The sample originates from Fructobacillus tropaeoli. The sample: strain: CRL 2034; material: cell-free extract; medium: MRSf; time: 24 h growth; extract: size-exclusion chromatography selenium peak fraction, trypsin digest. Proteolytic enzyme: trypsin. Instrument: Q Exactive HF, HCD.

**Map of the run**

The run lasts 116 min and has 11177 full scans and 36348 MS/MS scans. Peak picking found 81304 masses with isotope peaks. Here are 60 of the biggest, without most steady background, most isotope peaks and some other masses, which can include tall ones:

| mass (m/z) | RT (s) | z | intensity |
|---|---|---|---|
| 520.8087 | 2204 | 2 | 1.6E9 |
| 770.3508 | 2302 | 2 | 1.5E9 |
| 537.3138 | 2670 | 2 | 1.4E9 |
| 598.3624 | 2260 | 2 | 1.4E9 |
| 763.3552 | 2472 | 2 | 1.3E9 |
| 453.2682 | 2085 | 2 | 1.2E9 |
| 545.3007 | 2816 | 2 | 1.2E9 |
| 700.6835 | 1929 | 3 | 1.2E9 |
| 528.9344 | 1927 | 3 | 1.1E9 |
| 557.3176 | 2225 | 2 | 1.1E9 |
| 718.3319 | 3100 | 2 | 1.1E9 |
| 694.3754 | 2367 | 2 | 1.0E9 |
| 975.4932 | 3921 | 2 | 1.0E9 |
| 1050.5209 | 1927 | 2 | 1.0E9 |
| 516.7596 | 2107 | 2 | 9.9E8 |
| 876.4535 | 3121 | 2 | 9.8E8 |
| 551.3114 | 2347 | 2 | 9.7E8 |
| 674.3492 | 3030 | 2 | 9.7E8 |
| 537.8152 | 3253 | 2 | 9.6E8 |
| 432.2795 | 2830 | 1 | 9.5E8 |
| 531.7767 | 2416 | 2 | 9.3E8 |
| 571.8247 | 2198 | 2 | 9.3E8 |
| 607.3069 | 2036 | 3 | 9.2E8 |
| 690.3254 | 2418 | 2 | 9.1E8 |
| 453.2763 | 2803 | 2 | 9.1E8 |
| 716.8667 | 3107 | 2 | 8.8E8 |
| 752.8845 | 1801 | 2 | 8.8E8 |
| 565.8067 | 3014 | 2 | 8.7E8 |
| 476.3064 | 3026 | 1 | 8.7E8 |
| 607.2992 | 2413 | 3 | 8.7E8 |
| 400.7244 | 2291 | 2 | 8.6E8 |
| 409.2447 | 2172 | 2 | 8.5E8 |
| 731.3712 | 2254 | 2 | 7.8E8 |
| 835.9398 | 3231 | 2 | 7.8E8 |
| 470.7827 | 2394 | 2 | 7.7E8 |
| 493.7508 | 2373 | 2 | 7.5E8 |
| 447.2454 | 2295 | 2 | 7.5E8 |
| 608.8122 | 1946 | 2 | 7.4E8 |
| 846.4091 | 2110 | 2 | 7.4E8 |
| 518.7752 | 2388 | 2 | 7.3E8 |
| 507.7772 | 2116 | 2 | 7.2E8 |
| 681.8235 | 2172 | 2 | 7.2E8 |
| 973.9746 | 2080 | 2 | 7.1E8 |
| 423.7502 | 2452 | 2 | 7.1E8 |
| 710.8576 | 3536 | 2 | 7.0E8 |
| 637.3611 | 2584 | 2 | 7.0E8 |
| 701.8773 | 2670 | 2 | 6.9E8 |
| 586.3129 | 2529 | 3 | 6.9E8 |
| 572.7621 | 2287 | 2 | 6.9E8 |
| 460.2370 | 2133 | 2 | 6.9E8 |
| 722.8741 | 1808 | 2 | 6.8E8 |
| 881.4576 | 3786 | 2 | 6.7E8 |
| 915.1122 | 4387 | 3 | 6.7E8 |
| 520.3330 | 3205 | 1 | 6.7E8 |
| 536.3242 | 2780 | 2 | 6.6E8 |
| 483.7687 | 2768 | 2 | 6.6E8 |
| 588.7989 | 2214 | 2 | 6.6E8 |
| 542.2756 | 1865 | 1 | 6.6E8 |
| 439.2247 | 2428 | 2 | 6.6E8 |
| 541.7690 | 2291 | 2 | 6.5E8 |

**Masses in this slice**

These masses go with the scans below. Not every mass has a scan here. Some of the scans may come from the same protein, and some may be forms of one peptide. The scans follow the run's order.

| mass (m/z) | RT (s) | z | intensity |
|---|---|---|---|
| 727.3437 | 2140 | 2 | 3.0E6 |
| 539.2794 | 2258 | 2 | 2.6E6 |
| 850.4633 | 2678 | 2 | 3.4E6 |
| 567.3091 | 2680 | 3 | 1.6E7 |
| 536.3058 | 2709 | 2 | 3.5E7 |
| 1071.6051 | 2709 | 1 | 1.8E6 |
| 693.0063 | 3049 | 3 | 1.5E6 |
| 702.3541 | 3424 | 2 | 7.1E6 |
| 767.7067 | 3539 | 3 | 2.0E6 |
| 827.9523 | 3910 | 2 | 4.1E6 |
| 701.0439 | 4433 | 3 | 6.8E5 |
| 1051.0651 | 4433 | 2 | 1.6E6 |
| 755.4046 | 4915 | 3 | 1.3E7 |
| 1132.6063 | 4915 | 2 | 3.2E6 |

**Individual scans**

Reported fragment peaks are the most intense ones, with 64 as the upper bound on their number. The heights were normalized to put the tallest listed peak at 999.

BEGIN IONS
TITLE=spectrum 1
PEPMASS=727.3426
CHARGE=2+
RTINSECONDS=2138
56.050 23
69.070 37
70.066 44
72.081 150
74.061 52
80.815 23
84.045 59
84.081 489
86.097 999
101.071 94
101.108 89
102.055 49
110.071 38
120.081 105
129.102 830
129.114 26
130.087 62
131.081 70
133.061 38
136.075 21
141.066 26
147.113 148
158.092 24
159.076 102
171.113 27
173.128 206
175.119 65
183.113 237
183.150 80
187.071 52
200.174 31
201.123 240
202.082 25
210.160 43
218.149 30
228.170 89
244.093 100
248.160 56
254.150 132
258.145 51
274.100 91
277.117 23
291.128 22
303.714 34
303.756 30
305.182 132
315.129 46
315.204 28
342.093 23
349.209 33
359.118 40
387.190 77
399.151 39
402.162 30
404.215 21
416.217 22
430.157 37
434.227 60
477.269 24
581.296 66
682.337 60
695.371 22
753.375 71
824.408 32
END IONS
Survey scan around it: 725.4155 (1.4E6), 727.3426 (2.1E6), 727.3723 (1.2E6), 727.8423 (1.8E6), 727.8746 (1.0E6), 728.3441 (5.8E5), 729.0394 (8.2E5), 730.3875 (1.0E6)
Fragment matches:
74.061 → immonium T
84.045 → immonium E-H2O
84.081 → immonium K-NH3
86.097 → immonium L/I
101.071 → immonium Q
101.108 → immonium K
102.055 → immonium E
120.081 → immonium F
129.102 → y1-H2O
130.087 → y1-NH3
131.081 → internal SA-CO
141.066 → internal SA-H2O
147.113 → y1
159.076 → internal SA
173.128 → a2
183.113 → b2-H2O
187.071 → internal AD
201.123 → b2
218.149 → y2
244.093 → internal DQ
254.150 → b3-H2O
277.117 → internal FE
305.182 → y3
315.129 → internal ADQ
359.118 → internal DQD
387.190 → b4
402.162 → internal SADQ
416.217 → y4-H2O
430.157 → internal ADQD
434.227 → y4
581.296 → y5
682.337 → y6
753.375 → y7
824.408 → y8
Peptide: ISADQDAATFESAK
Estimated probability: 75%

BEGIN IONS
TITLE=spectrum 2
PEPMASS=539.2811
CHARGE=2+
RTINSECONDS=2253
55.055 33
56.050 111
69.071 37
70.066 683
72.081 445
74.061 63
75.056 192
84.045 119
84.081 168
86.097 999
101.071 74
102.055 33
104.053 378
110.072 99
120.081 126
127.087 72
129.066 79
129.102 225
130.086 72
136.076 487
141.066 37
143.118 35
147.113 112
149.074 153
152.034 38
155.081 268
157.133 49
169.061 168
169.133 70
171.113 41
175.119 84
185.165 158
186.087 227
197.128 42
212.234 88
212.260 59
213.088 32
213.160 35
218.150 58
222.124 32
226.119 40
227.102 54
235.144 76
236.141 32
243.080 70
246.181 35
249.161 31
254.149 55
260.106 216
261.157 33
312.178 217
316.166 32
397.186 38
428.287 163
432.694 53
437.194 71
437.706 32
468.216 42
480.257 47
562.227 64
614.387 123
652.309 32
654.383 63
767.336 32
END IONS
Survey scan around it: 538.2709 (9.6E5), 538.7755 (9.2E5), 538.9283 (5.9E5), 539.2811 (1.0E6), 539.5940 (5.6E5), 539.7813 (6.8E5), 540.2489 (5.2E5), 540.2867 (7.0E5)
Fragment matches:
70.066 → immonium P
72.081 → immonium V
74.061 → immonium T
84.045 → immonium Q-NH3
84.081 → immonium K-NH3
86.097 → immonium L/I
101.071 → immonium Q
129.102 → y1-H2O
130.086 → y1-NH3
136.076 → immonium Y
143.118 → internal GI-CO
147.113 → y1
169.061 → b2-NH3
171.113 → internal GI
185.165 → internal IV-CO
186.087 → b2
213.088 → internal DP
213.160 → internal IV
246.181 → y2
614.387 → y6
Peptide: GQYDPTGIVK
Estimated probability: 65%

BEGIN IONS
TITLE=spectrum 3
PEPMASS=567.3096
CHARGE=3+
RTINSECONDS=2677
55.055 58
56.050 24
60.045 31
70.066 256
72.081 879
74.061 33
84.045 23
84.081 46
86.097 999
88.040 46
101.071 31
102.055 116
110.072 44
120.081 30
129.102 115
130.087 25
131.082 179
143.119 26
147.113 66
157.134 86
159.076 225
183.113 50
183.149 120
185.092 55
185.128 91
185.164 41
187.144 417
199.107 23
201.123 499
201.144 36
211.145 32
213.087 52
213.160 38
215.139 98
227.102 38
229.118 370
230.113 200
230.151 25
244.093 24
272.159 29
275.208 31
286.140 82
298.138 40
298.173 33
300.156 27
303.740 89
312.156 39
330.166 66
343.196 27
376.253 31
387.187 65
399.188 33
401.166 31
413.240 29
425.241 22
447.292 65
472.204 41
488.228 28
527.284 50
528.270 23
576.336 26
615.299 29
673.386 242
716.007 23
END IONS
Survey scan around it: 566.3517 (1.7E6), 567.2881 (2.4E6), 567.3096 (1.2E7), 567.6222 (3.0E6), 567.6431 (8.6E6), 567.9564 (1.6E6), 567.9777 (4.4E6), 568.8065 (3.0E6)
Fragment matches:
70.066 → immonium P
72.081 → immonium V
74.061 → y1^2
84.045 → immonium E-H2O
84.081 → immonium K-NH3
86.097 → immonium L/I
88.040 → immonium D
102.055 → immonium E
129.102 → y1-H2O
130.087 → y1-NH3
147.113 → y1
157.134 → internal AL-CO
183.149 → internal LP-CO
185.128 → internal AL
187.144 → internal TI-CO
199.107 → internal PE-CO
201.123 → a2
211.145 → internal LP
215.139 → internal TI
227.102 → internal PE
229.118 → b2
230.151 → internal TK
272.159 → internal TIG
275.208 → y2
286.140 → internal IGD
298.138 → internal PEA
300.156 → internal IDA
312.156 → b3-H2O
330.166 → b3
376.253 → y3
387.187 → internal TIGD
399.188 → internal PEAT
401.166 → internal GDID
413.240 → internal IDAL
425.241 → b4-H2O
447.292 → y4
527.284 → internal PEATK
576.336 → y5
615.299 → b6
673.386 → y6
Peptide: VETIGDIDALPEATKK
Estimated probability: 99%

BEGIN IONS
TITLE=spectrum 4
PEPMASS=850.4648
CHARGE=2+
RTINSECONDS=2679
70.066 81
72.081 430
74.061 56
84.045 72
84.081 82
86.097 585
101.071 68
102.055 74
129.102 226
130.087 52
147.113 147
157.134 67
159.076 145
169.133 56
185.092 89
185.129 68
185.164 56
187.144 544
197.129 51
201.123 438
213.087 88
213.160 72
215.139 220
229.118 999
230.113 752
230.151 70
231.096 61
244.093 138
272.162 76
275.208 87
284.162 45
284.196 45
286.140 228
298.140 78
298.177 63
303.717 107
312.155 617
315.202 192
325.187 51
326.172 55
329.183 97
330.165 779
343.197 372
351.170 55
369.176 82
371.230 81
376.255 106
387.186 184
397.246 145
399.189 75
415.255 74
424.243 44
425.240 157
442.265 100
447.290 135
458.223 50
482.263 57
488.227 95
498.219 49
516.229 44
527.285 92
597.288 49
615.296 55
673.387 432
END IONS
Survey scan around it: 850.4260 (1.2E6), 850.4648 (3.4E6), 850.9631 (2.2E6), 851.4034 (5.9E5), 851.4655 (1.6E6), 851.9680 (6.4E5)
The same neutral mass as scan 3, at another charge and at about the same time. Shared peaks include scan 3's b2, b3, b6, y1, y2, y3, y4 and y6.
Fragment matches:
70.066 → immonium P
72.081 → immonium V
74.061 → immonium T
84.045 → immonium E-H2O
84.081 → immonium K-NH3
86.097 → immonium L/I
102.055 → immonium E
129.102 → y1-H2O
130.087 → y1-NH3
147.113 → y1
157.134 → internal AL-CO
185.129 → internal AL
187.144 → internal TI-CO
197.129 → internal TI-H2O
201.123 → a2
213.087 → internal ET-H2O
215.139 → internal TI
229.118 → b2
230.151 → internal TK
231.096 → internal ET
272.162 → internal TIG
275.208 → y2
286.140 → internal IGD
298.140 → internal PEA
312.155 → b3-H2O
330.165 → b3
376.255 → y3
387.186 → internal TIGD
399.189 → internal PEAT
425.240 → b4-H2O
447.290 → y4
482.263 → b5-H2O
527.285 → internal PEATK
597.288 → b6-H2O
615.296 → b6
673.387 → y6
Peptide: VETIGDIDALPEATKK
Estimated probability: 90%

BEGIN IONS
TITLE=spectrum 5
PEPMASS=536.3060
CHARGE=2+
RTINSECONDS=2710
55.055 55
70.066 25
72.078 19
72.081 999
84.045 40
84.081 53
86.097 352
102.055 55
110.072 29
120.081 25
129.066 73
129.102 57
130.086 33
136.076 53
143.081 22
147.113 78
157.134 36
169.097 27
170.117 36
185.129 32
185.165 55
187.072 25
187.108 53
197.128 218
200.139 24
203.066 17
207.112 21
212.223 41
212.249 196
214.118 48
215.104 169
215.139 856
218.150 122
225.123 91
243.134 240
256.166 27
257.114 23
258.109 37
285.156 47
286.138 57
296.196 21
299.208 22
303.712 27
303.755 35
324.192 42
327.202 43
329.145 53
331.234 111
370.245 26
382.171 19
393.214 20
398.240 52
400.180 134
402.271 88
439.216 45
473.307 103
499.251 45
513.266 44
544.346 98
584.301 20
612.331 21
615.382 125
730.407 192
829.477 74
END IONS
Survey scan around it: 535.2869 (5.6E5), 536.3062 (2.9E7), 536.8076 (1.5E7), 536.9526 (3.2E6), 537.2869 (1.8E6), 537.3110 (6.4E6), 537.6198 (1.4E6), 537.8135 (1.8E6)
Fragment matches:
72.081 → immonium V
84.045 → immonium E-H2O
84.081 → immonium K-NH3
86.097 → immonium L/I
102.055 → a1
129.102 → y1-H2O
130.086 → y1-NH3
143.081 → internal AA
147.113 → y1
157.134 → internal AL-CO
185.129 → internal AL
187.072 → internal DA
187.108 → internal VD-CO
200.139 → y2-H2O
214.118 → internal AAA
215.104 → internal VD
215.139 → a2
218.150 → y2
225.123 → b2-H2O
243.134 → b2
256.166 → internal AAL
258.109 → internal DAA
285.156 → internal AAAA
286.138 → internal VDA
324.192 → b3-H2O
327.202 → internal AAAL
329.145 → internal DAAA
331.234 → y3
402.271 → y4
439.216 → b4-H2O
473.307 → y5
544.346 → y6
615.382 → y7
730.407 → y8
829.477 → y9
Peptide: EIVDAAAALAK
Estimated probability: 99%

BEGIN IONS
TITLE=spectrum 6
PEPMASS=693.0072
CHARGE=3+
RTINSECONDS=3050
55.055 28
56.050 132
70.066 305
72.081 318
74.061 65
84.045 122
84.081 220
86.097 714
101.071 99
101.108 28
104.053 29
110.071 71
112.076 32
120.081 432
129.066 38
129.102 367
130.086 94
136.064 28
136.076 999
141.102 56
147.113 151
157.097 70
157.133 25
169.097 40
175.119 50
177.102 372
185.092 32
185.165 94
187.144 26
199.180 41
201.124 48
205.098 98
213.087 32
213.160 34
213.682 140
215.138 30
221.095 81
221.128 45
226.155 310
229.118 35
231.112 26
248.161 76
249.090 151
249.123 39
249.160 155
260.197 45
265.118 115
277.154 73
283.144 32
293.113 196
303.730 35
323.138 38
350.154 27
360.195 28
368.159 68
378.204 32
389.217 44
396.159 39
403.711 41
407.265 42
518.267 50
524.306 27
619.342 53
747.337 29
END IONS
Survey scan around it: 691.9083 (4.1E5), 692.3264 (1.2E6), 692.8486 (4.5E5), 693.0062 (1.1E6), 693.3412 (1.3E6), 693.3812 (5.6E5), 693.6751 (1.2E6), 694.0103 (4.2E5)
Fragment matches:
70.066 → immonium P
74.061 → y1^2
84.045 → immonium E-H2O
84.081 → immonium K-NH3
86.097 → immonium L/I
101.071 → immonium Q
101.108 → immonium K
120.081 → immonium F
129.102 → y1-H2O
130.086 → y1-NH3
136.076 → immonium Y
141.102 → internal PA-CO
147.113 → y1
169.097 → internal PA
177.102 → a2
185.092 → internal PD-CO
205.098 → b2
213.087 → internal PD
226.155 → internal PK
260.197 → y2
265.118 → internal YE-CO
293.113 → internal YE
350.154 → b3-H2O
368.159 → b3
389.217 → internal YPK
407.265 → y3
619.342 → y5
Peptide: GFYEYPKPAYQNPDFLK
Estimated probability: 90%

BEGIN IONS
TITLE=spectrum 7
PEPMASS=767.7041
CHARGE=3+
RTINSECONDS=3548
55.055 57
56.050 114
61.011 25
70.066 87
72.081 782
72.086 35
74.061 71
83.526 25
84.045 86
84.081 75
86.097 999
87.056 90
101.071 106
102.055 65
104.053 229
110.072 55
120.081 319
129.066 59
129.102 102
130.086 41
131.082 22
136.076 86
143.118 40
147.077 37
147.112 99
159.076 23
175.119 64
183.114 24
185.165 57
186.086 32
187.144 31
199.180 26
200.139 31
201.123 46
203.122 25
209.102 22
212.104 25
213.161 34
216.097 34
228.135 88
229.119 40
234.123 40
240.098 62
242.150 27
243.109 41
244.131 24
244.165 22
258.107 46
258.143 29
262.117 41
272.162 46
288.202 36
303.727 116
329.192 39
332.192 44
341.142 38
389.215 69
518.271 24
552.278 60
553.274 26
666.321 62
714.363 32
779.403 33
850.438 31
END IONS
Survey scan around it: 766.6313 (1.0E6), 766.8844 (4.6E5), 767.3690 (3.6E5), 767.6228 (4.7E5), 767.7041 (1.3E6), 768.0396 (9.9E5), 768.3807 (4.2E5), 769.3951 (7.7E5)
Fragment matches:
72.081 → immonium V
74.061 → y1^2
84.045 → immonium E-H2O
84.081 → immonium K-NH3
86.097 → immonium L/I
87.056 → immonium N
101.071 → immonium Q
102.055 → a1
104.053 → immonium M
120.081 → immonium F
129.102 → y1-H2O
130.086 → y1-NH3
131.082 → internal TG-CO
136.076 → immonium Y
147.112 → y1
159.076 → internal TG
185.165 → internal VL-CO
186.086 → internal GQ
200.139 → internal LN-CO
213.161 → internal VL
216.097 → internal SQ
228.135 → internal LN
234.123 → internal NF-CO
240.098 → b2-H2O
243.109 → internal QN
258.107 → b2
258.143 → y2-NH3
262.117 → internal NF
332.192 → y3
341.142 → b3-H2O
389.215 → y4
552.278 → y5
666.321 → y6
779.403 → y7
850.438 → y8
Peptide: EQTSQNTGMVLNFALNYGGQK selected as M+1
Estimated probability: 85%

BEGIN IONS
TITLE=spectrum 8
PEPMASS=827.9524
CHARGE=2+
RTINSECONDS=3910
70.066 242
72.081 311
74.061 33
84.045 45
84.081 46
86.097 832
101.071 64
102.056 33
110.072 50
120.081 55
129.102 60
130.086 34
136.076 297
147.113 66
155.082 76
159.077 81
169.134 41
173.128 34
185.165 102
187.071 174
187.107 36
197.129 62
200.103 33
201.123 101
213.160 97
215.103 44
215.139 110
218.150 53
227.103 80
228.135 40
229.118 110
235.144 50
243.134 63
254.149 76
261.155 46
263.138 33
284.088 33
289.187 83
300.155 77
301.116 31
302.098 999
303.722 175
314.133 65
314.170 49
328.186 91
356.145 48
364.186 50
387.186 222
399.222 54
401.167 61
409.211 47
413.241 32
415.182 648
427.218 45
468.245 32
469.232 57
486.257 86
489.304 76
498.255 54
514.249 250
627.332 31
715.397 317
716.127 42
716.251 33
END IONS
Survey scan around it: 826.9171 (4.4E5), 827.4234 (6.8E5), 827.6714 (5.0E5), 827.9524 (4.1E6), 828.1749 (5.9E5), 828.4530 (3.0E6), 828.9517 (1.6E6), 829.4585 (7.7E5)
Fragment matches:
70.066 → immonium P
72.081 → immonium V
84.045 → immonium E-H2O
84.081 → immonium K-NH3
86.097 → immonium L/I
102.056 → immonium E
129.102 → y1-H2O
130.086 → y1-NH3
147.113 → y1
159.077 → a2
185.165 → internal LV-CO
187.071 → b2
201.123 → y2-NH3
213.160 → internal LV
215.139 → internal IE-CO
218.150 → y2
227.103 → internal PE
229.118 → internal DL
243.134 → internal IE
284.088 → b3-H2O
289.187 → y3
300.155 → internal ADL
302.098 → b3
314.133 → internal PES
314.170 → internal IEA
328.186 → internal DLV
387.186 → a4
399.222 → internal ADLV
413.241 → internal VIEA
415.182 → b4
427.218 → internal IPES
486.257 → a5
489.304 → y5
498.255 → internal PESLA
514.249 → b5
627.332 → b6
715.397 → y7
Peptide: DADLVIEAIPESLAAK
Estimated probability: 99%

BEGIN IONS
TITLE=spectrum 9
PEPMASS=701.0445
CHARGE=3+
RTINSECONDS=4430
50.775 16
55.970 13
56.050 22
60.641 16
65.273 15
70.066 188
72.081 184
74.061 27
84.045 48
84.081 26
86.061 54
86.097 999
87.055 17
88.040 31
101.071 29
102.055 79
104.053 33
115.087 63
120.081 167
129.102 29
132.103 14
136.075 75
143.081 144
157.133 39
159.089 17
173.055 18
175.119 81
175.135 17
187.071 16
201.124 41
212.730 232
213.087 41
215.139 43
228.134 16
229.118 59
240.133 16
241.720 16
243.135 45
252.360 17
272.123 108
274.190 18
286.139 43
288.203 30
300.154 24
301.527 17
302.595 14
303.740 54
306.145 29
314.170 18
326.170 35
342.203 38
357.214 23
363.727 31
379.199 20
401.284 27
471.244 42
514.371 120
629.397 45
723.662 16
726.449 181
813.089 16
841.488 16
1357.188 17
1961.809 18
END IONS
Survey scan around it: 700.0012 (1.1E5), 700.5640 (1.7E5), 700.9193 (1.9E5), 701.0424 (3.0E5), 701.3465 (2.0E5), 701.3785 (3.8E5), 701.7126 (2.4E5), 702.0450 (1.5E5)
Fragment matches:
70.066 → immonium P
74.061 → immonium T
84.045 → immonium E-H2O
86.097 → immonium L/I
88.040 → immonium D
102.055 → immonium E
115.087 → a2
120.081 → immonium F
143.081 → b2
173.055 → internal GD
175.119 → y1
187.071 → internal AD
201.124 → internal DL-CO
213.087 → internal DP
215.139 → internal LT
229.118 → internal DL
243.135 → internal EL
272.123 → b3
286.139 → internal LGD
288.203 → y2
300.154 → internal DLA
306.145 → internal TGF
314.170 → internal AEL
326.170 → internal PDL
342.203 → internal DLI
363.727 → y6^2
401.284 → y3
514.371 → y4
629.397 → y5
726.449 → y6
Peptide: AAELTTGFLGDLADPDLIIR
Estimated probability: 90%

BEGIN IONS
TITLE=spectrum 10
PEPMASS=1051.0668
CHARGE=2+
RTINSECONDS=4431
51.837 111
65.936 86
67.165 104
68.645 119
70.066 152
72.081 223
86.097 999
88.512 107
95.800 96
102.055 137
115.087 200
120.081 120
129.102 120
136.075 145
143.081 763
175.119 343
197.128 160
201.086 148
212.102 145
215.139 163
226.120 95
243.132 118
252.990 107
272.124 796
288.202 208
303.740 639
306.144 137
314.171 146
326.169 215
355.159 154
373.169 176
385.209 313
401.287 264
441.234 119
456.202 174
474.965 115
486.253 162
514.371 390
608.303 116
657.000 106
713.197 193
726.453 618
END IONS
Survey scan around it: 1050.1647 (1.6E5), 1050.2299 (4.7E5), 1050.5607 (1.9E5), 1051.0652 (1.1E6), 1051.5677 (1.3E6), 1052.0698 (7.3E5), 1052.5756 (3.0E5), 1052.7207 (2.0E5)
The same neutral mass as scan 9, in a different charge state and at about the same time. The peaks in common include that scan's b2, b3, y1, y2, y3, y4 and y6.
Fragment matches:
70.066 → immonium P
86.097 → immonium L/I
102.055 → immonium E
115.087 → a2
120.081 → immonium F
143.081 → b2
175.119 → y1
197.128 → internal LT-H2O
201.086 → internal AE
215.139 → internal LT
243.132 → internal EL
272.124 → b3
288.202 → y2
306.144 → internal TGF
314.171 → internal AEL
326.169 → internal PDL
385.209 → b4
401.287 → y3
486.253 → b5
514.371 → y4
726.453 → y6
Peptide: AAELTTGFLGDLADPDLIIR
Estimated probability: 85%

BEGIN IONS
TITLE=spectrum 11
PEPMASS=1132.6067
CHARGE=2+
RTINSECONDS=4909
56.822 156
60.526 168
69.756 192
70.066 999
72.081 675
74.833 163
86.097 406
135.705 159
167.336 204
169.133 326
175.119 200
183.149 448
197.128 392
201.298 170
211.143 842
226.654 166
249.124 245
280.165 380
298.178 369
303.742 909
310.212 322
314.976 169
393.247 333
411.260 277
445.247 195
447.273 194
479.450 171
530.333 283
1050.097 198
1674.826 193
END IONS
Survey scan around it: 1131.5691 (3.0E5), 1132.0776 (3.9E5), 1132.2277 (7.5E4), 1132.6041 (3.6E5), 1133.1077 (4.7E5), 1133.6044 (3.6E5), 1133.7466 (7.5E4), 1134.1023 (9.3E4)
Fragment matches:
70.066 → immonium P
72.081 → immonium V
86.097 → immonium L/I
169.133 → internal PV-CO
175.119 → y1
183.149 → a2
197.128 → internal PV
211.143 → b2
249.124 → internal TF
280.165 → internal PVT-H2O
298.178 → internal PVT
310.212 → b3
393.247 → b4-H2O
411.260 → b4
445.247 → internal PVTF
Peptide: LPVTFFDTFVPELIEQNVR
Estimated probability: 60%

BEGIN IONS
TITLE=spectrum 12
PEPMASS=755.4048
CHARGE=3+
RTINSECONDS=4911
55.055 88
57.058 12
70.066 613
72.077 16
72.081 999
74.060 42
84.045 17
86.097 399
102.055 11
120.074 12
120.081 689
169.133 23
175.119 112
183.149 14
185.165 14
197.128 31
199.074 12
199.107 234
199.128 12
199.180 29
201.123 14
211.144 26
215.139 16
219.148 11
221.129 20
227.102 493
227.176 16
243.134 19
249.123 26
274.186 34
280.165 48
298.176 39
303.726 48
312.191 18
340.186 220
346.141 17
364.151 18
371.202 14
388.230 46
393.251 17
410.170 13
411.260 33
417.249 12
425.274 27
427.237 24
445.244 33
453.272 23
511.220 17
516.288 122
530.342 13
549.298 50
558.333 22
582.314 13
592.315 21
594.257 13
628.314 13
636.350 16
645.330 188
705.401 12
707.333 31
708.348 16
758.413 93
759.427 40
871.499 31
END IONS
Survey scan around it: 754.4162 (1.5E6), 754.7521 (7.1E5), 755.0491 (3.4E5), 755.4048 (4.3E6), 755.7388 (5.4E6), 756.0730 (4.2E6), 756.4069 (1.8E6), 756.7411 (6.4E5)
Fragment matches:
70.066 → immonium P
72.081 → immonium V
74.060 → immonium T
84.045 → immonium E-H2O
86.097 → immonium L/I
102.055 → immonium E
120.081 → immonium F
169.133 → internal PV-CO
175.119 → y1
183.149 → a2
197.128 → internal PV
199.107 → internal PE-CO
199.180 → internal LI-CO
201.123 → internal VT
211.144 → b2
215.139 → internal EL-CO
221.129 → internal TF-CO
227.102 → internal PE
227.176 → internal LI
243.134 → internal EL
249.123 → internal TF
274.186 → y2
280.165 → internal PVT-H2O
298.176 → internal PVT
340.186 → internal PEL
346.141 → internal FDT-H2O
364.151 → internal FDT
371.202 → y3-NH3
388.230 → y3
393.251 → b4-H2O
410.170 → internal FFD
411.260 → b4
445.244 → internal PVTF
453.272 → internal PELI
511.220 → internal TFFD
516.288 → y4
549.298 → y9^2
558.333 → b5
582.314 → internal PELIE
592.315 → internal PVTFF
645.330 → y5
705.401 → b6
758.413 → y6
871.499 → y7
Peptide: LPVTFFDTFVPELIEQNVR
Estimated probability: 99%

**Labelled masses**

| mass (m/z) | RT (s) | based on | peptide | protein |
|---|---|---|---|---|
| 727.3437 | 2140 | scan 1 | ISADQDAATFESAK (uncertain) | - |
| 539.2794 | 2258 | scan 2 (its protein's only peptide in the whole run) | GQYDPTGIVK (uncertain) | FAD:protein FMN transferase (A0A3F3H8K2), if the peptide is right (rests on one peptide) |
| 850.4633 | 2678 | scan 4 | VETIGDIDALPEATKK | Isoprenyl transferase (A0ABM9MRW0) |
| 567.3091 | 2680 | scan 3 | VETIGDIDALPEATKK | Isoprenyl transferase (A0ABM9MRW0) |
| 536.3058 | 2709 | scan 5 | EIVDAAAALAK | Isoprenyl transferase (A0ABM9MRW0) |
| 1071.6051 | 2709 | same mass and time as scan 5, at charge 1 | EIVDAAAALAK | Isoprenyl transferase (A0ABM9MRW0) |
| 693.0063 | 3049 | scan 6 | GFYEYPKPAYQNPDFLK | 3-hydroxyacyl-CoA dehydrogenase, NAD binding domain protein (A0A3F3GYN3) |
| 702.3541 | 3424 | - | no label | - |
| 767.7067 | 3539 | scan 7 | EQTSQNTGMVLNFALNYGGQK selected as M+1 | Isoprenyl transferase (A0ABM9MRW0) |
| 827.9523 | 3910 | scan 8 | DADLVIEAIPESLAAK | 3-hydroxyacyl-CoA dehydrogenase, NAD binding domain protein (A0A3F3GYN3) |
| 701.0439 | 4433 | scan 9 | AAELTTGFLGDLADPDLIIR | Isoprenyl transferase (A0ABM9MRW0) |
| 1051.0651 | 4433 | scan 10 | AAELTTGFLGDLADPDLIIR | Isoprenyl transferase (A0ABM9MRW0) |
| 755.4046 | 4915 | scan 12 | LPVTFFDTFVPELIEQNVR | Isoprenyl transferase (A0ABM9MRW0) |
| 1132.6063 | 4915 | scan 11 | LPVTFFDTFVPELIEQNVR (uncertain) | Isoprenyl transferase (A0ABM9MRW0), if the peptide is right |

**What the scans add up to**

- Scans 3, 4, 5, 7, 9, 10 and 12: 5 peptides of Isoprenyl transferase (R53137_KAKDMLNK_00556, A0ABM9MRW0). These scans cover residues 98-132, 139-170 and 188-207 of its 261 residues. Scan 11 may belong here too.
- Scans 6 and 8: 2 peptides of 3-hydroxyacyl-CoA dehydrogenase, NAD binding domain protein (FTRO_0030650, A0A3F3GYN3). These scans cover residues 82-97 and 278-294 of its 294 residues.